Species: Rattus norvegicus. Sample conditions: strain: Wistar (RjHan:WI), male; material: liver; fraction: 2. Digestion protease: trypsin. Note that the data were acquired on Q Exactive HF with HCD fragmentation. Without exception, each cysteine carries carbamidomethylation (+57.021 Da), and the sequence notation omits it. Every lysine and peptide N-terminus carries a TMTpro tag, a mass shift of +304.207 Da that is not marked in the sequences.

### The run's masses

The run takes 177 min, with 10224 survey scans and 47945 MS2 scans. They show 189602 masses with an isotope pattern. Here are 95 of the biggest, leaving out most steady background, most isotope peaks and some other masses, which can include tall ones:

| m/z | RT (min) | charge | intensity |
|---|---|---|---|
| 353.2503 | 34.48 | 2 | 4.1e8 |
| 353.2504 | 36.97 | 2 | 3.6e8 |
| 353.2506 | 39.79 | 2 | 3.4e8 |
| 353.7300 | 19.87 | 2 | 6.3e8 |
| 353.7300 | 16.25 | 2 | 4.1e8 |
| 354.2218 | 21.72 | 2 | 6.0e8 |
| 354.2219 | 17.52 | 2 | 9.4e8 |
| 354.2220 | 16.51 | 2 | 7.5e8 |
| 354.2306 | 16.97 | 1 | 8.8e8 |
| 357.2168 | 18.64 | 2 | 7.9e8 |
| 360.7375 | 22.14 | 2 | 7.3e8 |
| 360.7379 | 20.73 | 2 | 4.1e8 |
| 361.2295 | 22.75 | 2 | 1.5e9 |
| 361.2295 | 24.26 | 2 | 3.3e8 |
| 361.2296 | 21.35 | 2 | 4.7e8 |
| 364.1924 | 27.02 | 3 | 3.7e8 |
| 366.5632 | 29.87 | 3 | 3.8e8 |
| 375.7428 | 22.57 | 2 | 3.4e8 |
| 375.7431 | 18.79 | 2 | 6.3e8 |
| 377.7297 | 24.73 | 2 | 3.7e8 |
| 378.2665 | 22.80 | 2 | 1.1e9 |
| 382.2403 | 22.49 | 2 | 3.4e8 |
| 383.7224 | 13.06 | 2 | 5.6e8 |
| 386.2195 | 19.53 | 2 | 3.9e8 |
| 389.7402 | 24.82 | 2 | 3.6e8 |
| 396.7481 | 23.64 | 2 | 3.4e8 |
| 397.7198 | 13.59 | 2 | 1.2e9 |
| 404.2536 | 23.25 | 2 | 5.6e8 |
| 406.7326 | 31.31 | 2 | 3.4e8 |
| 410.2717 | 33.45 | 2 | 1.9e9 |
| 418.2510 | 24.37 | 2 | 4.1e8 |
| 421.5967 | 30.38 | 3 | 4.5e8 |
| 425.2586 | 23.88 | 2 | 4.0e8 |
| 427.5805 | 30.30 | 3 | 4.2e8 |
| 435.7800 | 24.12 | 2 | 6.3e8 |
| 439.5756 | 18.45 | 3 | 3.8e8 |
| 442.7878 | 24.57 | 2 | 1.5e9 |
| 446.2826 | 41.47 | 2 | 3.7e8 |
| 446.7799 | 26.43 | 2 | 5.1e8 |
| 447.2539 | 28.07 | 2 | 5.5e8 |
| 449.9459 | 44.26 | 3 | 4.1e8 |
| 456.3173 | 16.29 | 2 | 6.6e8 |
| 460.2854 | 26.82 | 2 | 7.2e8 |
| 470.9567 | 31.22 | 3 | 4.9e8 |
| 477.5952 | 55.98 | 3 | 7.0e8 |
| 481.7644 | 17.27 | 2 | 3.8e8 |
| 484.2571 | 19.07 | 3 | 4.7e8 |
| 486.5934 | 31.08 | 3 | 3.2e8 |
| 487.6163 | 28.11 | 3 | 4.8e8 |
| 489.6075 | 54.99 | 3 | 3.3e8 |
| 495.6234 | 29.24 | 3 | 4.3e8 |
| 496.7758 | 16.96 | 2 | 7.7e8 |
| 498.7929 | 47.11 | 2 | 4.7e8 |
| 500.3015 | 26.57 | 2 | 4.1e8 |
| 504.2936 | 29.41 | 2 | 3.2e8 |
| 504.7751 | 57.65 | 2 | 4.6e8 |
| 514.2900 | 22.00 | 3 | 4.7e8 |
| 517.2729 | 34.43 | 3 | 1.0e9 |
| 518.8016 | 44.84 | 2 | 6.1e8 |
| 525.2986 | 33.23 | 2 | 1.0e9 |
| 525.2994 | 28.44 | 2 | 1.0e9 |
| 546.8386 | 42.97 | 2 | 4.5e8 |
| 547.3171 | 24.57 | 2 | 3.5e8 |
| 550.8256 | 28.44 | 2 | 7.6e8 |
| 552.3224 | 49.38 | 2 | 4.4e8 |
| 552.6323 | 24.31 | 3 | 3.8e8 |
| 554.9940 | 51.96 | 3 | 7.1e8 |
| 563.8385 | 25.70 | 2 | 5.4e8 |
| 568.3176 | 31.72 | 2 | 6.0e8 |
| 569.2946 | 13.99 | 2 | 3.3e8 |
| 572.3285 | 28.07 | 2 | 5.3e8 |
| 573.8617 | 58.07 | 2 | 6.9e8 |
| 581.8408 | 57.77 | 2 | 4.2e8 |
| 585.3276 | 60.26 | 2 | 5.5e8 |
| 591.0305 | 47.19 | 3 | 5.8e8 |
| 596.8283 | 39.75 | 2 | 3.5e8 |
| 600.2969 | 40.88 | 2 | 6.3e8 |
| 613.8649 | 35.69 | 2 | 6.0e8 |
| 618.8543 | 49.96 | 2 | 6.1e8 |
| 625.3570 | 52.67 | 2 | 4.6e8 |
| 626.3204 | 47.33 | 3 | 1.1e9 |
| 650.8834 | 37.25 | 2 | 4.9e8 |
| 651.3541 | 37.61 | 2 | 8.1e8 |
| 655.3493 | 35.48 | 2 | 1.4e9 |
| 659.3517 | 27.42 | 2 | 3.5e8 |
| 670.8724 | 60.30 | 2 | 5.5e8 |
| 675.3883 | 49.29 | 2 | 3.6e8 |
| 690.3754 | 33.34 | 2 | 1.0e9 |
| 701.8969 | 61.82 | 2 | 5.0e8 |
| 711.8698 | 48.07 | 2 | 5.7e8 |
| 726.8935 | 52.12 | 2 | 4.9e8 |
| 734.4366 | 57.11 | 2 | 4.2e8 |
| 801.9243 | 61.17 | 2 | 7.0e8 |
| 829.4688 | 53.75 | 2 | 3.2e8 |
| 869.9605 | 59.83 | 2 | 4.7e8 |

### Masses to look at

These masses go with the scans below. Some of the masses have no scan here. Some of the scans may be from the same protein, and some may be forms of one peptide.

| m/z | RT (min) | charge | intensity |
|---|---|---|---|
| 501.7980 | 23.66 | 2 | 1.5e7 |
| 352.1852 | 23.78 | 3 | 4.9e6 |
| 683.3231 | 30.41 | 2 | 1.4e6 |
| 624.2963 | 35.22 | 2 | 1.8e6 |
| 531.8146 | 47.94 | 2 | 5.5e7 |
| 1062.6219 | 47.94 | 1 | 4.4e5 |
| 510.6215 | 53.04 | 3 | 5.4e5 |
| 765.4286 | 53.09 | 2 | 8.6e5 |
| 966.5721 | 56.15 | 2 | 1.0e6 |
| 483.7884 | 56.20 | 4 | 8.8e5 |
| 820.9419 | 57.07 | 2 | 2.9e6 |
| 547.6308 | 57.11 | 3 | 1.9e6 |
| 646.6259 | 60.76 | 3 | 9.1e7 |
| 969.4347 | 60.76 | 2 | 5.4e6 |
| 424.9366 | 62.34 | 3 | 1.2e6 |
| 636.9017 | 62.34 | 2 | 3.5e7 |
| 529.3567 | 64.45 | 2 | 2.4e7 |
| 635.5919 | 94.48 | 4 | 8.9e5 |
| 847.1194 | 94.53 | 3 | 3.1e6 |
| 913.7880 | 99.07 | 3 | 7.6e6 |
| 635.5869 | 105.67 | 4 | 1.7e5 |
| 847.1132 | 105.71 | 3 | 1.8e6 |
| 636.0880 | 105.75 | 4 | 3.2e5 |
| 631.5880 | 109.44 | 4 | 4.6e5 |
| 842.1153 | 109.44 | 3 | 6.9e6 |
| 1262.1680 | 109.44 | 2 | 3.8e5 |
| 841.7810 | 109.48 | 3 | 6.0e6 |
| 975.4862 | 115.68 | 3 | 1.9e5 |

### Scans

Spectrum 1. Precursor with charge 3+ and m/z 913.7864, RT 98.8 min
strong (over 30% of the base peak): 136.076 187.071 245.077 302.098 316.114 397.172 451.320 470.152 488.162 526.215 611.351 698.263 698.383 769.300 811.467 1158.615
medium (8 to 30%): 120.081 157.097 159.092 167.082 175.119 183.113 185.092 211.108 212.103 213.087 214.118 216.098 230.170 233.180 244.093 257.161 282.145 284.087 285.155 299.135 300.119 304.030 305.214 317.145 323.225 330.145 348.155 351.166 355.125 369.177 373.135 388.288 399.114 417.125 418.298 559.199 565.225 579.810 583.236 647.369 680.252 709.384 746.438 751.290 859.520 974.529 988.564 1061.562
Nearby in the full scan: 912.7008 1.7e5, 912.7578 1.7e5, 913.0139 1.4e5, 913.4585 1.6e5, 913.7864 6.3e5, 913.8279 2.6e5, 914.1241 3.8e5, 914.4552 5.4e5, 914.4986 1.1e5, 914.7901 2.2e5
Candidate: no reliable match

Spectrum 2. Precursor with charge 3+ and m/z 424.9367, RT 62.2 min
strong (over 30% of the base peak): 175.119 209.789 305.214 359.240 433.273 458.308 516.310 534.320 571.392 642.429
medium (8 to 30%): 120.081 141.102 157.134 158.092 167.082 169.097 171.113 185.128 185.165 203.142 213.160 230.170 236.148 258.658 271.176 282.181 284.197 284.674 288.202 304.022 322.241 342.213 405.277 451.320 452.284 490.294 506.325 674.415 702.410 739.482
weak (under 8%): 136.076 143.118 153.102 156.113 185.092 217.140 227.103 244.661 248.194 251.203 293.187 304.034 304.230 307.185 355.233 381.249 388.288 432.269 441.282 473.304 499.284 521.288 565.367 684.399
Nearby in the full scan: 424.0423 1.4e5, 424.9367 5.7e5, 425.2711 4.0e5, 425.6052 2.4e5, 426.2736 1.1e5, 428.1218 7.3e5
Candidate: QTPALVALR
Conf.: secure
Alternative assignments: nothing close
Ion assignments: PA-CO internal 141.102 | VA-CO internal 143.118 | AL-CO internal 157.134 | y1-NH3 158.092 | PA internal 169.097 | VA internal 171.113 | y1 175.119 | AL internal 185.128 | LV-CO internal 185.165 | LV internal 213.160 | y2-NH3 271.176 | PAL internal 282.181 | ALV internal 284.197 | y2 288.202 | whole tag 305.214 | y3-NH3 342.213 | ALVA internal 355.233 | y3 359.240 | PALV internal 381.249 | a1 405.277 | b1 433.273 | y4-NH3 441.282 | PALVA internal 452.284 | y4 458.308 | a2 506.325 | b2-H2O 516.310 | b2 534.320 | PALVAL internal 565.367 | y5 571.392 | y6 642.429 | a4 674.415 | b4-H2O 684.399 | b4 702.410 | y7 739.482

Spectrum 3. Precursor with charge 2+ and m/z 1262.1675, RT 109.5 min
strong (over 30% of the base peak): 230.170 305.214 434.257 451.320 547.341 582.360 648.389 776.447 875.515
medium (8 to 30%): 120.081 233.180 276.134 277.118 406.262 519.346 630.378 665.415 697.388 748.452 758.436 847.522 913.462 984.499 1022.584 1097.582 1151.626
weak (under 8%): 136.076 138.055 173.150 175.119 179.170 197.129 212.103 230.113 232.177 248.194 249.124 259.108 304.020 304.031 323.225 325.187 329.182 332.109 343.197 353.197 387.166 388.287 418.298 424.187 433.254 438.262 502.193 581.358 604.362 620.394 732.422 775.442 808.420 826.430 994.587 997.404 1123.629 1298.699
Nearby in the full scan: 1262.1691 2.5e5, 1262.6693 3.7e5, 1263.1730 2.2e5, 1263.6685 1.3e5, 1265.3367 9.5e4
Candidate: ELTQVFEFQLASEDMK
Conf.: secure
Alternative assignments: nothing close
Ion assignments: Imm-F 120.081 | TQ-H2O internal 212.103 | TQ internal 230.113 | FE-CO internal 249.124 | FE-H2O internal 259.108 | FQ internal 276.134 | FE internal 277.118 | whole tag 305.214 | LTQ-H2O internal 325.187 | TQV internal 329.182 | SED internal 332.109 | LTQ internal 343.197 | a1 406.262 | FEF internal 424.187 | b1 434.257 | y1 451.320 | a2 519.346 | b2 547.341 | y2 582.360 | a3 620.394 | b3-H2O 630.378 | b3 648.389 | y3 697.388 | a4 748.452 | b4-H2O 758.436 | b4 776.447 | y4-H2O 808.420 | y4 826.430 | a5 847.522 | b5 875.515 | y5 913.462 | y6 984.499 | a6 994.587 | b6 1022.584 | y7 1097.582 | a7 1123.629 | b7 1151.626 | b8 1298.699

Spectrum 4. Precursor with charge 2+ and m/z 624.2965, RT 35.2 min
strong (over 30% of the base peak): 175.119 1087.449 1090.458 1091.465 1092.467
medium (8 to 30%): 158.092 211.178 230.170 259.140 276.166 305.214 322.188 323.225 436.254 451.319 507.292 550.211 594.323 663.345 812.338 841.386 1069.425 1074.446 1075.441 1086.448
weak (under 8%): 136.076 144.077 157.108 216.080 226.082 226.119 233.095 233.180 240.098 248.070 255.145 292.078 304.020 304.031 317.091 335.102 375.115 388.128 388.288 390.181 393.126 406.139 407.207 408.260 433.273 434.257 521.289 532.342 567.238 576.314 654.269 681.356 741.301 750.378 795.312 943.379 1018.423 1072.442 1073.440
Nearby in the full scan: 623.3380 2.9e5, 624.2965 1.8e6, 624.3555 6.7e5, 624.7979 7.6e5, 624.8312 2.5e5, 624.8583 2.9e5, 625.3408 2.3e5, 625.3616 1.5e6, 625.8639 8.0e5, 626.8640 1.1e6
Candidate: MASSCMTR
Conf.: secure
Alternative assignments: nothing close
Ion assignments: y1-H2O 157.108 | y1-NH3 158.092 | y1 175.119 | y2-NH3 259.140 | y2 276.166 | whole tag 305.214 | SSC-H2O internal 317.091 | SSC internal 335.102 | CMT-H2O internal 375.115 | y3-NH3 390.181 | CMT internal 393.126 | ASSC internal 406.139 | y3 407.207 | a1 408.260 | b1 436.254 | b2 507.292 | y4-NH3 550.211 | y4 567.238 | b3-H2O 576.314 | b3 594.323 | y5 654.269 | b4-H2O 663.345 | b4 681.356 | y6 741.301 | y7-NH3 795.312 | y7 812.338 | b5 841.386

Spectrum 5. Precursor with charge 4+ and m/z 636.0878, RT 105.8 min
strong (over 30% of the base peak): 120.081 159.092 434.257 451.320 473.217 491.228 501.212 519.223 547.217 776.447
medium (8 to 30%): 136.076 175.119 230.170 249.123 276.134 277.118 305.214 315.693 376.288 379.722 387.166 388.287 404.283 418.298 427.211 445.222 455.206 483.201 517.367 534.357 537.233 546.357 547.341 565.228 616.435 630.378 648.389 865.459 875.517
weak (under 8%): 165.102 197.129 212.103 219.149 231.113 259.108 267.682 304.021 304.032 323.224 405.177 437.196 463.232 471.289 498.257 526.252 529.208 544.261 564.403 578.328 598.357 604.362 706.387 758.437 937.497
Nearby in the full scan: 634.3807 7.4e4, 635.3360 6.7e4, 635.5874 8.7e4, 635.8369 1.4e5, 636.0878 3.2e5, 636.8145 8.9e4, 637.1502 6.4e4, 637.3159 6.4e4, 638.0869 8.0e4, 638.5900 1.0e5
Candidate: ELTQVFEFQLASEDM(+15.99)K with an M+2 precursor
Conf.: probable
Alternative assignments: nothing close
Ion assignments: Imm-F 120.081 | whole tag 305.214 | EFQ-H2O internal 387.166 | EFQ internal 405.177 | b1 434.257 | y1 451.320 | y2-CH4SO 534.357 | b2 547.341 | y2 598.357 | b3-H2O 630.378 | b3 648.389 | b4-H2O 758.437 | b4 776.447 | y5-CH4SO 865.459 | b5 875.517

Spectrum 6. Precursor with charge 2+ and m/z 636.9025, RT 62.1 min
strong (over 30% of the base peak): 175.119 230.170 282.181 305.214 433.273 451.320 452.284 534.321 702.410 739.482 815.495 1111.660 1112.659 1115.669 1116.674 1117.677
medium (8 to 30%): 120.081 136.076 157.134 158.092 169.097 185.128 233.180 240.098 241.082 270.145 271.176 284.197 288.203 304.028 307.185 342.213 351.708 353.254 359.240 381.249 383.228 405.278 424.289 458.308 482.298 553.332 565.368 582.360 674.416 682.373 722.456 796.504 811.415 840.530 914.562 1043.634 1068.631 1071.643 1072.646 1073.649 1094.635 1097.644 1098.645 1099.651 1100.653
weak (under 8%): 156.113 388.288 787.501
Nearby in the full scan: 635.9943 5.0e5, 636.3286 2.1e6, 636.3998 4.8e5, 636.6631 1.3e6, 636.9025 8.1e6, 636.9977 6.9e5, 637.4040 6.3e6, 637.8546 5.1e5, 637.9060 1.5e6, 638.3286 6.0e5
The same neutral mass as scan 2, in a different charge state and at about the same time. Shared peaks include scan 2's b1, b2, b4, y1, y2, y3, y4 and y7.
Candidate: QTPALVALR
Conf.: secure
Alternative assignments: nothing close
Ion assignments: y1-NH3 158.092 | y1 175.119 | TPA internal 270.145 | y2-NH3 271.176 | PAL internal 282.181 | ALV internal 284.197 | y2 288.203 | whole tag 305.214 | y3-NH3 342.213 | y3 359.240 | PALV internal 381.249 | TPAL internal 383.228 | a1 405.278 | b1 433.273 | PALVA internal 452.284 | y4 458.308 | b2 534.321 | PALVAL internal 565.368 | a4 674.416 | b4 702.410 | y7-NH3 722.456 | y7 739.482 | a5 787.501 | b5 815.495 | y8 840.530 | b6 914.562

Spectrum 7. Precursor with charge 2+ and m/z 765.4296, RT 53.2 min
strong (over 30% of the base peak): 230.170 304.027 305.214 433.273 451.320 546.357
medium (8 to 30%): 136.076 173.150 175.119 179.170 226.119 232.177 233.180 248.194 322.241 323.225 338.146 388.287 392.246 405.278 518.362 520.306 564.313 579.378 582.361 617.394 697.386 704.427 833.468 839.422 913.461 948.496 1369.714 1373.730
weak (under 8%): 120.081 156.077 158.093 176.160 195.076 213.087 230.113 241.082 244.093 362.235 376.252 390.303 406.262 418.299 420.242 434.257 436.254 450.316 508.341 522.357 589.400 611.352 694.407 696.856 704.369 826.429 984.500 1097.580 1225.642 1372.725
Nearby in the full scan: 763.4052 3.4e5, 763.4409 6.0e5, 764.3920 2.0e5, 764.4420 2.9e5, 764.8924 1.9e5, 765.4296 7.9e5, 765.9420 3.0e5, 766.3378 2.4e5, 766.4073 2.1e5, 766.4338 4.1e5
Relative to scan 3, the neutral mass is about 993.48 Da lighter. Shared peaks include that scan's y1, y2, y3, y4, y5, y6 and y7.
Candidate: QLASEDMK
Conf.: secure
Alternative assignments: nothing close
Ion assignments: whole tag 305.214 | a1 405.278 | b1 433.273 | y1 451.320 | a2 518.362 | b2 546.357 | y2 582.361 | a3 589.400 | b3 617.394 | y3 697.386 | b4 704.427 | y4 826.429 | b5 833.468 | y5 913.461 | b6 948.496 | y6 984.500 | y7 1097.580

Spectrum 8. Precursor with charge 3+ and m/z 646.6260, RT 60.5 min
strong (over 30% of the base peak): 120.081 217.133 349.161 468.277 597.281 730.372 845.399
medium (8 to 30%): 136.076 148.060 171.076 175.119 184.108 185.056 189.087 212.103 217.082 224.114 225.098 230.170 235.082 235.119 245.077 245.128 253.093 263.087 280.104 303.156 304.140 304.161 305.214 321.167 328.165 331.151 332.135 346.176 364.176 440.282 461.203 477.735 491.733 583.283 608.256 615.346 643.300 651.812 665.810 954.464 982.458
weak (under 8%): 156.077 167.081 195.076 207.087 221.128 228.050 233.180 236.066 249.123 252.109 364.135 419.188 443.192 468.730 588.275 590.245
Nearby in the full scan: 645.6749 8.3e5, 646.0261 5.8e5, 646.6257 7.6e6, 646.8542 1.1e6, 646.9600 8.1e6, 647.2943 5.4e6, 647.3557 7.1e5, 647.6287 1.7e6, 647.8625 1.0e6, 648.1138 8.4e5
Candidate: YFDDHPNHPFTDE
Conf.: secure
Alternative assignments: nothing close
Ion assignments: Imm-F 120.081 | Imm-Y 136.076 | y1 148.060 | PN-CO internal 184.108 | TD-CO internal 189.087 | PN internal 212.103 | TD internal 217.082 | PF-CO internal 217.133 | FT-CO internal 221.128 | NH-CO internal 224.114 | DH-CO internal 225.098 | HP internal 235.119 | y2-H2O 245.077 | PF internal 245.128 | FT internal 249.123 | NH internal 252.109 | DH internal 253.093 | y2 263.087 | whole tag 305.214 | PFT-H2O internal 328.165 | PFT internal 346.176 | HPN internal 349.161 | y3 364.135 | a1 440.282 | PFTD internal 461.203 | b1 468.277 | b5 2+ 491.733 | b7-H2O 2+ 588.275 | y5-H2O 590.245 | b7 2+ 597.281 | y5 608.256 | b2 615.346 | b8 2+ 665.810 | b3 730.372 | b4 845.399 | a5 954.464 | b5 982.458

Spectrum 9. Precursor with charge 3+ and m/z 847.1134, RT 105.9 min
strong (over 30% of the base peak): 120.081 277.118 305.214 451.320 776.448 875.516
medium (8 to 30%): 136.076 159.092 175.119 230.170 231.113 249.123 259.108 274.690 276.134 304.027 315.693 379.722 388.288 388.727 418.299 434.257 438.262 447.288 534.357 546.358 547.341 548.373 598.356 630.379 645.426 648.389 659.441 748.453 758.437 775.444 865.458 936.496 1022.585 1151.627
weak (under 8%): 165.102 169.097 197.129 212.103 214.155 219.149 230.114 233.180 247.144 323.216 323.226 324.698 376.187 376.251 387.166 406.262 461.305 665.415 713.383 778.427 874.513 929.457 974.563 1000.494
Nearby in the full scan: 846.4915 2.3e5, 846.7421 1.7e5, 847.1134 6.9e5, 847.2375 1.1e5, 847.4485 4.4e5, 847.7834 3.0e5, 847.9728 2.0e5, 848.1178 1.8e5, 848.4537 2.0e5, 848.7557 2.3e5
Relative to scan 3, this peptide measures about 16.00 Da heavier. The peaks in common include that scan's b1, b2, b3, b4, b5, b6, b7 and y1. Shifted by that mass: scan 3's y2 to 598.356, y3 to 713.383, y5 to 929.457, y6 to 1000.494.
Candidate: ELTQVFEFQLASEDM(+15.99)K
Conf.: secure
Alternative assignments: nothing close
Ion assignments: Imm-F 120.081 | TQ-H2O internal 212.103 | VF-CO internal 219.149 | TQ internal 230.114 | VF internal 247.144 | FE-CO internal 249.123 | FE-H2O internal 259.108 | FQ internal 276.134 | FE internal 277.118 | whole tag 305.214 | VFE internal 376.187 | a1 406.262 | b1 434.257 | y1 451.320 | y2-CH4SO 534.357 | b2 547.341 | y2 598.356 | b3-H2O 630.379 | b3 648.389 | y3 713.383 | a4 748.453 | b4-H2O 758.437 | b4 776.448 | y4-CH4SO 778.427 | y5-CH4SO 865.458 | b5 875.516 | y5 929.457 | y6-CH4SO 936.496 | y6 1000.494 | b6 1022.585 | b7 1151.627

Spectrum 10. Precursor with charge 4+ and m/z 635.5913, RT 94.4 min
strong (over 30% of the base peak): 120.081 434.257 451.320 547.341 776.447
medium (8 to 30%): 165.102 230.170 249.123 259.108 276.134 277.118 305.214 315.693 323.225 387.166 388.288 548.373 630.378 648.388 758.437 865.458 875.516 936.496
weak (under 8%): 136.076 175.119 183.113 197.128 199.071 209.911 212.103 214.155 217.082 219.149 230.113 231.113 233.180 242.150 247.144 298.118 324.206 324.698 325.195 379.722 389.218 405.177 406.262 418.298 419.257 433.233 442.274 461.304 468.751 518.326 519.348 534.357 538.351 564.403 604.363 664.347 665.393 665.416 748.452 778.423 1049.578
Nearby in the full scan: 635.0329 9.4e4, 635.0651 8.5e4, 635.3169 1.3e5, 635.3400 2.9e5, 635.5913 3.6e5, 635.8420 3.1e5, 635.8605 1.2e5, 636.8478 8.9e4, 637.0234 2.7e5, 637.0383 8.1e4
Candidate: ELTQVFEFQLASEDM(+15.99)K
Conf.: uncertain
Alternative assignments: nothing close
Ion assignments: Imm-F 120.081 | SE-H2O internal 199.071 | TQ-H2O internal 212.103 | QL-CO internal 214.155 | SE internal 217.082 | VF-CO internal 219.149 | TQ internal 230.113 | QL internal 242.150 | VF internal 247.144 | FE-CO internal 249.123 | FE-H2O internal 259.108 | FQ internal 276.134 | FE internal 277.118 | whole tag 305.214 | EFQ-H2O internal 387.166 | FQL internal 389.218 | EFQ internal 405.177 | a1 406.262 | b1 434.257 | y1 451.320 | a2 519.348 | y2-CH4SO 534.357 | b2 547.341 | b3-H2O 630.378 | b3 648.388 | a4 748.452 | b4-H2O 758.437 | b4 776.447 | y4-CH4SO 778.423 | y5-CH4SO 865.458 | b5 875.516 | y6-CH4SO 936.496 | y7-CH4SO 1049.578

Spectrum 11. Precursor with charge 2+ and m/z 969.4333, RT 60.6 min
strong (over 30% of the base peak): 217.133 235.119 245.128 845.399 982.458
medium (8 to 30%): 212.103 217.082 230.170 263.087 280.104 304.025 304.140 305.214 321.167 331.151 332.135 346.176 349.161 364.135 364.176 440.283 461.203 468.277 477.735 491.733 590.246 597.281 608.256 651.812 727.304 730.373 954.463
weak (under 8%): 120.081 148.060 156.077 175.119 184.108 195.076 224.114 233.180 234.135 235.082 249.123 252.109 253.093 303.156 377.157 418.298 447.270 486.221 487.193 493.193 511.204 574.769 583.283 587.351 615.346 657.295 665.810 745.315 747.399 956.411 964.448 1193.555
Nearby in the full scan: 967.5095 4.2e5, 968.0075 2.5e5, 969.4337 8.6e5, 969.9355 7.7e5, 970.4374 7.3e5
Same neutral mass as scan 8, in a different charge state and at about the same time. Recurring here: scan 8's b4, b5, b7 2+, b8 2+, y1, y2, y3 and y5.
Candidate: YFDDHPNHPFTDE
Conf.: secure
Alternative assignments: nothing close
Ion assignments: Imm-F 120.081 | y1 148.060 | PN-CO internal 184.108 | PN internal 212.103 | TD internal 217.082 | PF-CO internal 217.133 | NH-CO internal 224.114 | HP internal 235.119 | PF internal 245.128 | FT internal 249.123 | NH internal 252.109 | DH internal 253.093 | y2 263.087 | whole tag 305.214 | PFT internal 346.176 | HPN internal 349.161 | y3 364.135 | a1 440.283 | PFTD internal 461.203 | b1 468.277 | HPNH internal 486.221 | y4-H2O 493.193 | y4 511.204 | a2 587.351 | y5-H2O 590.246 | b7 2+ 597.281 | y5 608.256 | b2 615.346 | b8-NH3 2+ 657.295 | b8 2+ 665.810 | y6-H2O 727.304 | b3 730.373 | y6 745.315 | b4 845.399 | a5 954.463 | y8 956.411 | b5-H2O 964.448 | b5 982.458 | b7 1193.555

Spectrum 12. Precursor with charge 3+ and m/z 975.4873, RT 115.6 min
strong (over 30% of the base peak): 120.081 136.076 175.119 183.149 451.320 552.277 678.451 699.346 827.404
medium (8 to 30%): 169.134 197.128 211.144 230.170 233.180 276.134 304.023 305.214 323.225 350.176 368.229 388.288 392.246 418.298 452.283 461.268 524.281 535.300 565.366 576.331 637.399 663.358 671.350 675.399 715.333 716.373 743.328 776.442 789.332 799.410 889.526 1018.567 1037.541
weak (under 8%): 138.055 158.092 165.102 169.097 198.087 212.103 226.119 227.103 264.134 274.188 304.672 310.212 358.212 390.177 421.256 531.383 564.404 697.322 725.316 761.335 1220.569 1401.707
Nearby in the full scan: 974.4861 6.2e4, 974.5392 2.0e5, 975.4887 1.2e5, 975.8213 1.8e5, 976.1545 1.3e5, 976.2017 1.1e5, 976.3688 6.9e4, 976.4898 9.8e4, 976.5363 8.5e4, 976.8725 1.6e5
Candidate: SCFQPLFQFGDM(+15.99)QEIIQNFVR
Conf.: secure
Alternative assignments: nothing close
Ion assignments: Imm-F 120.081 | y1-NH3 158.092 | y1 175.119 | PL-CO internal 183.149 | PL internal 211.144 | QP internal 226.119 | y2 274.188 | FQ internal 276.134 | whole tag 305.214 | PLF internal 358.212 | QNF internal 390.177 | b1 392.246 | y3 421.256 | a2 524.281 | y4 535.300 | b2 552.277 | y5 663.358 | a3 671.350 | b3 699.346 | y6 776.442 | a4 799.410 | b4 827.404 | y7 889.526 | y8 1018.567 | b6 1037.541 | y12-CH4SO 1401.707

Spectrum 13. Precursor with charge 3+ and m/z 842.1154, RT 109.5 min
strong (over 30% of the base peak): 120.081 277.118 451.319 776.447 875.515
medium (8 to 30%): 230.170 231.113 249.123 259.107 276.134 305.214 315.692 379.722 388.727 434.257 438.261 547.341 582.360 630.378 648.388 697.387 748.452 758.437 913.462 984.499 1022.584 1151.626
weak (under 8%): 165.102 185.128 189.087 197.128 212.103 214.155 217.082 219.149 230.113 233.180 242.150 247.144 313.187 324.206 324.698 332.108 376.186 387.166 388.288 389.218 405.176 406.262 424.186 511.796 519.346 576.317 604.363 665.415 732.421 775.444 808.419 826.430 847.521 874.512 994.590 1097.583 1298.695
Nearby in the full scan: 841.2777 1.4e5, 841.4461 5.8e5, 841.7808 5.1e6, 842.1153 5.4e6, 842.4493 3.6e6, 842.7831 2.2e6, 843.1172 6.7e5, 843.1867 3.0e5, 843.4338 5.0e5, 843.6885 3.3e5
Candidate: ELTQVFEFQLASEDMK with an M+1 precursor
Conf.: secure
Alternative assignments: nothing close
Ion assignments: Imm-F 120.081 | LA internal 185.128 | SE-CO internal 189.087 | TQ-H2O internal 212.103 | QL-CO internal 214.155 | SE internal 217.082 | VF-CO internal 219.149 | TQ internal 230.113 | QL internal 242.150 | VF internal 247.144 | FE-CO internal 249.123 | FE-H2O internal 259.107 | FQ internal 276.134 | FE internal 277.118 | whole tag 305.214 | QLA internal 313.187 | SED internal 332.108 | VFE internal 376.186 | EFQ-H2O internal 387.166 | FQL internal 389.218 | EFQ internal 405.176 | a1 406.262 | FEF internal 424.186 | b1 434.257 | y1 451.319 | a2 519.346 | b2 547.341 | y2 582.360 | b3-H2O 630.378 | b3 648.388 | y3 697.387 | a4 748.452 | b4-H2O 758.437 | b4 776.447 | y4-H2O 808.419 | y4 826.430 | a5 847.521 | b5 875.515 | y5 913.462 | y6 984.499 | a6 994.590 | b6 1022.584 | y7 1097.583 | b7 1151.626 | b8 1298.695

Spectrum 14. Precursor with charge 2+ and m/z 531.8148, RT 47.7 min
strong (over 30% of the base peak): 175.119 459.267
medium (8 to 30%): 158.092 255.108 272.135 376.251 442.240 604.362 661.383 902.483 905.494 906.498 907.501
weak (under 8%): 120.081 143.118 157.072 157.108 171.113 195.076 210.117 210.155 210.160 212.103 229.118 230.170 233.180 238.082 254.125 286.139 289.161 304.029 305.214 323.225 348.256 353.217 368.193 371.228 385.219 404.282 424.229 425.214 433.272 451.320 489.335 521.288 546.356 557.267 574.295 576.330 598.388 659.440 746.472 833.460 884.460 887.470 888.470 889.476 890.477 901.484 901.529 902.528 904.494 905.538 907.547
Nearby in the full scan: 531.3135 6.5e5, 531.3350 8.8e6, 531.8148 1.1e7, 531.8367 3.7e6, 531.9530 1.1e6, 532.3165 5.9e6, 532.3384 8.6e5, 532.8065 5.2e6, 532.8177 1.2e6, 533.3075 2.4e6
Candidate: ALDGLNR
Conf.: secure
Alternative assignments: nothing close
Ion assignments: GL-CO internal 143.118 | y1-H2O 157.108 | y1-NH3 158.092 | GL internal 171.113 | y1 175.119 | LD internal 229.118 | y2-NH3 272.135 | LDG internal 286.139 | y2 289.161 | whole tag 305.214 | a1 348.256 | b1 376.251 | y3-NH3 385.219 | y4-NH3 442.240 | y4 459.267 | b2 489.335 | y5-NH3 557.267 | y5 574.295 | b3 604.362 | b4 661.383

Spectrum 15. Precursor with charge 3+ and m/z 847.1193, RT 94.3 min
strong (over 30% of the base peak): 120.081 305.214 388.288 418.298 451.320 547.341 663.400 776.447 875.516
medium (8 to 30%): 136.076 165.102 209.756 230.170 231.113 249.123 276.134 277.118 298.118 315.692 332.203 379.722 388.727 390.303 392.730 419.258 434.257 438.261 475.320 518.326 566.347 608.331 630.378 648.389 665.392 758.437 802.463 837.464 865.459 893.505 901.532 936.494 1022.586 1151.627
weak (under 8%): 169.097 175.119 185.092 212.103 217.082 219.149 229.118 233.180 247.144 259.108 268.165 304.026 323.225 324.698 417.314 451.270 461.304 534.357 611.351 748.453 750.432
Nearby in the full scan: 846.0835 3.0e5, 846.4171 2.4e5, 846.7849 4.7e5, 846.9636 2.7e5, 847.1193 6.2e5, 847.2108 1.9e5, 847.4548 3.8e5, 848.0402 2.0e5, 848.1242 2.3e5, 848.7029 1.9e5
The same precursor as scan 9, but 12 min earlier. Shared peaks include that scan's b1, b2, b3, b4, b5, b6, b7 and y1.
Candidate: ELTQVFEFQLASEDM(+15.99)K
Conf.: probable
Alternative assignments: nothing close
Ion assignments: Imm-F 120.081 | whole tag 305.214 | b1 434.257 | y1 451.320 | y2-CH4SO 534.357 | b2 547.341 | b3-H2O 630.378 | b3 648.389 | a4 748.453 | b4-H2O 758.437 | b4 776.447 | y5-CH4SO 865.459 | b5 875.516 | y6-CH4SO 936.494 | b6 1022.586 | b7 1151.627

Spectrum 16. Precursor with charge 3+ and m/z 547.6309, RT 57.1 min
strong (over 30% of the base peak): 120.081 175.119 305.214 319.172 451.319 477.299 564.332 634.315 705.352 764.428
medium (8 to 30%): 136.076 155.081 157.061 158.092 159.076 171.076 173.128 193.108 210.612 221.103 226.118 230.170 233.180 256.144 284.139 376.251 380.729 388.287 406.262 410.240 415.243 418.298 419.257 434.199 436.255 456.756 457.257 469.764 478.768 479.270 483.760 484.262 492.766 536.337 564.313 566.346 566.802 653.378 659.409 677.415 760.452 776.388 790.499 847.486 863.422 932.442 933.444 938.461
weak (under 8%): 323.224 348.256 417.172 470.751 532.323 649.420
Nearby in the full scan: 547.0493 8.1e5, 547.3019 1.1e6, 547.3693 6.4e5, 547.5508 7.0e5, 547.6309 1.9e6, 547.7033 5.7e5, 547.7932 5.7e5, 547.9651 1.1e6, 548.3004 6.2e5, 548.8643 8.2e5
Candidate: TASLTSAASIDGSR
Conf.: secure
Alternative assignments: nothing close
Ion assignments: y1-NH3 158.092 | AS internal 159.076 | y1 175.119 | whole tag 305.214 | y3 319.172 | b1 406.262 | y4-NH3 417.172 | y4 434.199 | b2 477.299 | a3 536.337 | b3 564.332 | y6 634.315 | a4 649.420 | b4-H2O 659.409 | b4 677.415 | y7 705.352 | b5-H2O 760.452 | y8 776.388 | b6-H2O 847.486 | y9 863.422

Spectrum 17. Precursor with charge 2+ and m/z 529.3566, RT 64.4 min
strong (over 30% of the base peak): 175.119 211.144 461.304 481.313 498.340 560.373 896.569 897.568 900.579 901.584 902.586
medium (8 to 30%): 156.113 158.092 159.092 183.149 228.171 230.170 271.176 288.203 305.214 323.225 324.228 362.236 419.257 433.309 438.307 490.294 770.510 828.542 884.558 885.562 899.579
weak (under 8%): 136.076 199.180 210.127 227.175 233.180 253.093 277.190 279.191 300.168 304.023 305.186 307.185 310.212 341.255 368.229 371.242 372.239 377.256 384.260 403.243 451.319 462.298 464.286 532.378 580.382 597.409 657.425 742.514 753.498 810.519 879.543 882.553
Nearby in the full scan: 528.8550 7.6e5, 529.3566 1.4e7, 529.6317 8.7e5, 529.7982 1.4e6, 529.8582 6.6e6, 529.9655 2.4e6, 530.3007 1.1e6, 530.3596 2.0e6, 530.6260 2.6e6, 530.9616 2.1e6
Candidate: GVVPLIR
Conf.: secure
Alternative assignments: nothing close
Ion assignments: y1-NH3 158.092 | y1 175.119 | PL-CO internal 183.149 | LI-CO internal 199.180 | PL internal 211.144 | LI internal 227.175 | y2-NH3 271.176 | y2 288.203 | whole tag 305.214 | VPL internal 310.212 | PLI internal 324.228 | b1 362.236 | y3-NH3 384.260 | a2 433.309 | b2 461.304 | y4-NH3 481.313 | y4 498.340 | a3 532.378 | b3 560.373 | y5-NH3 580.382 | y5 597.409 | b4 657.425 | a5 742.514 | b5 770.510

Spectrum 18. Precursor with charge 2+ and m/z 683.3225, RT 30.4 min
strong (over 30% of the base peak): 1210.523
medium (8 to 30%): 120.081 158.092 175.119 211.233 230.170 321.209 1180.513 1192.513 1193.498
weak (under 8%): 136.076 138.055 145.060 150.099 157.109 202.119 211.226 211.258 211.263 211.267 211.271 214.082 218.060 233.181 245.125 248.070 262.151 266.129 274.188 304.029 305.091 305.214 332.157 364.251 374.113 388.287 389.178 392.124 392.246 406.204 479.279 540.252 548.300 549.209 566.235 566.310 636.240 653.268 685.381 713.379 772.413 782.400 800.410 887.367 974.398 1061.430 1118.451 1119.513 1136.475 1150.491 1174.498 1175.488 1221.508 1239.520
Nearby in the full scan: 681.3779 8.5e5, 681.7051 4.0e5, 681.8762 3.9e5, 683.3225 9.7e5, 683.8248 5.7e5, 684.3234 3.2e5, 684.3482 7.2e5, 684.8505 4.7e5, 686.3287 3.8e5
Candidate: SSSFSCGSSR
Conf.: secure
Alternative assignments: nothing close
Ion assignments: Imm-F 120.081 | y1-H2O 157.109 | y1-NH3 158.092 | y1 175.119 | y2-NH3 245.125 | y2 262.151 | SCG internal 305.091 | whole tag 305.214 | y3-NH3 332.157 | a1 364.251 | y4-NH3 389.178 | SCGS internal 392.124 | b1 392.246 | y4 406.204 | b2 479.279 | b3-H2O 548.300 | y5-NH3 549.209 | y5 566.235 | b3 566.310 | y6-NH3 636.240 | y6 653.268 | a4 685.381 | b4 713.379 | a5 772.413 | b5-H2O 782.400 | b5 800.410 | y8 887.367 | y9 974.398

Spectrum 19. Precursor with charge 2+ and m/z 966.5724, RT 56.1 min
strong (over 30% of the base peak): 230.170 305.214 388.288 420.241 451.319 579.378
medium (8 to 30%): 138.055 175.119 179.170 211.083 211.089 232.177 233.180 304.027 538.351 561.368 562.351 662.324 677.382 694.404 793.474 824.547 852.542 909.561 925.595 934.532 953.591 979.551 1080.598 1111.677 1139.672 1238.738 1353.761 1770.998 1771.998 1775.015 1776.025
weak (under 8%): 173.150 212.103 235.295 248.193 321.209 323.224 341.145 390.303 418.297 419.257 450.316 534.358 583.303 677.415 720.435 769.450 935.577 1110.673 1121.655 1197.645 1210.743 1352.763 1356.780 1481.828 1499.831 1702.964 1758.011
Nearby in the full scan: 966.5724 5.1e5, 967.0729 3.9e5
Candidate: DKTWVDQK
Conf.: secure
Alternative assignments: nothing close
Ion assignments: whole tag 305.214 | b1 420.241 | y1 451.319 | y2-H2O 561.368 | y2-NH3 562.351 | y2 579.378 | b6 2+ 677.382 | y3 694.404 | KTW internal 720.435 | y4 793.474 | a2 824.547 | b2 852.542 | a3 925.595 | b3-H2O 935.577 | b3 953.591 | y5 979.551 | y6 1080.598 | a4 1111.677 | b4-H2O 1121.655 | b4 1139.672 | a5 1210.743 | b5 1238.738 | b6 1353.761 | b7 1481.828

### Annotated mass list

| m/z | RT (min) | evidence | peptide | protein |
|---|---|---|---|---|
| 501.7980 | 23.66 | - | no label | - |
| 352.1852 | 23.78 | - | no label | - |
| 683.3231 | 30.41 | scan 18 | SSSFSCGSSR | - |
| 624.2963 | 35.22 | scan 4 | MASSCMTR | Ndrg2 |
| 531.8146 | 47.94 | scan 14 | ALDGLNR | Akr1c9 |
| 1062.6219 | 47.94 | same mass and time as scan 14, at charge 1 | ALDGLNR | Akr1c9 |
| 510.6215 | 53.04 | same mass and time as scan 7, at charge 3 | QLASEDMK | Akr1c9 |
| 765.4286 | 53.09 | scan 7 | QLASEDMK | Akr1c9 |
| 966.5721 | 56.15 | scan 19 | DKTWVDQK | Akr1c9 |
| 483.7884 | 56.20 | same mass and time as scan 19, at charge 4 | DKTWVDQK | Akr1c9 |
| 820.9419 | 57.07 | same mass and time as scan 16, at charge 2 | TASLTSAASIDGSR | Ndrg2 |
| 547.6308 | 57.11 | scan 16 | TASLTSAASIDGSR | Ndrg2 |
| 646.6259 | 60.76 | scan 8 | YFDDHPNHPFTDE | Akr1c9 |
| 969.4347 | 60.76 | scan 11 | YFDDHPNHPFTDE | Akr1c9 |
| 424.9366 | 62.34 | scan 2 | QTPALVALR | Akr1c9 |
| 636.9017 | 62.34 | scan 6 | QTPALVALR | Akr1c9 |
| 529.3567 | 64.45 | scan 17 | GVVPLIR | Akr1c9 |
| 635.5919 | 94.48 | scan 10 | ELTQVFEFQLASEDM(+15.99)K (only a guess) | Akr1c9, if the peptide is right |
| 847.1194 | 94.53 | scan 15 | ELTQVFEFQLASEDM(+15.99)K | Akr1c9 |
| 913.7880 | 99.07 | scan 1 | no label | - |
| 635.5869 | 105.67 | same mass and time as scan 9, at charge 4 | ELTQVFEFQLASEDM(+15.99)K | Akr1c9 |
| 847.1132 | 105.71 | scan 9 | ELTQVFEFQLASEDM(+15.99)K | Akr1c9 |
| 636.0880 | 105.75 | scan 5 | ELTQVFEFQLASEDM(+15.99)K with an M+2 precursor | Akr1c9 |
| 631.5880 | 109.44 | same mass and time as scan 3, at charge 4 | ELTQVFEFQLASEDMK | Akr1c9 |
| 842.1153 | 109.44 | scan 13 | ELTQVFEFQLASEDMK with an M+1 precursor | Akr1c9 |
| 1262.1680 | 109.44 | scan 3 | ELTQVFEFQLASEDMK | Akr1c9 |
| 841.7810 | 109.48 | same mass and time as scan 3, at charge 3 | ELTQVFEFQLASEDMK | Akr1c9 |
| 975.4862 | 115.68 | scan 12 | SCFQPLFQFGDM(+15.99)QEIIQNFVR | Ndrg2 |

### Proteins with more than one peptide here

- Scans 2, 3, 5, 6, 7, 8, 9, 11, 13, 14, 15, 17 and 19: 7 peptides of 3-alpha-hydroxysteroid dehydrogenase (Akr1c9, P23457). These scans cover residues 224-231, 250-258, 264-270, 279-301 and 310-322 of its 322 residues. Scan 10 may belong here too.
- Scans 4, 12 and 16: 3 peptides of Protein NDRG2 (Ndrg2, Q8VBU2). These scans cover residues 77-97, 317-324 and 330-343 of its 371 residues.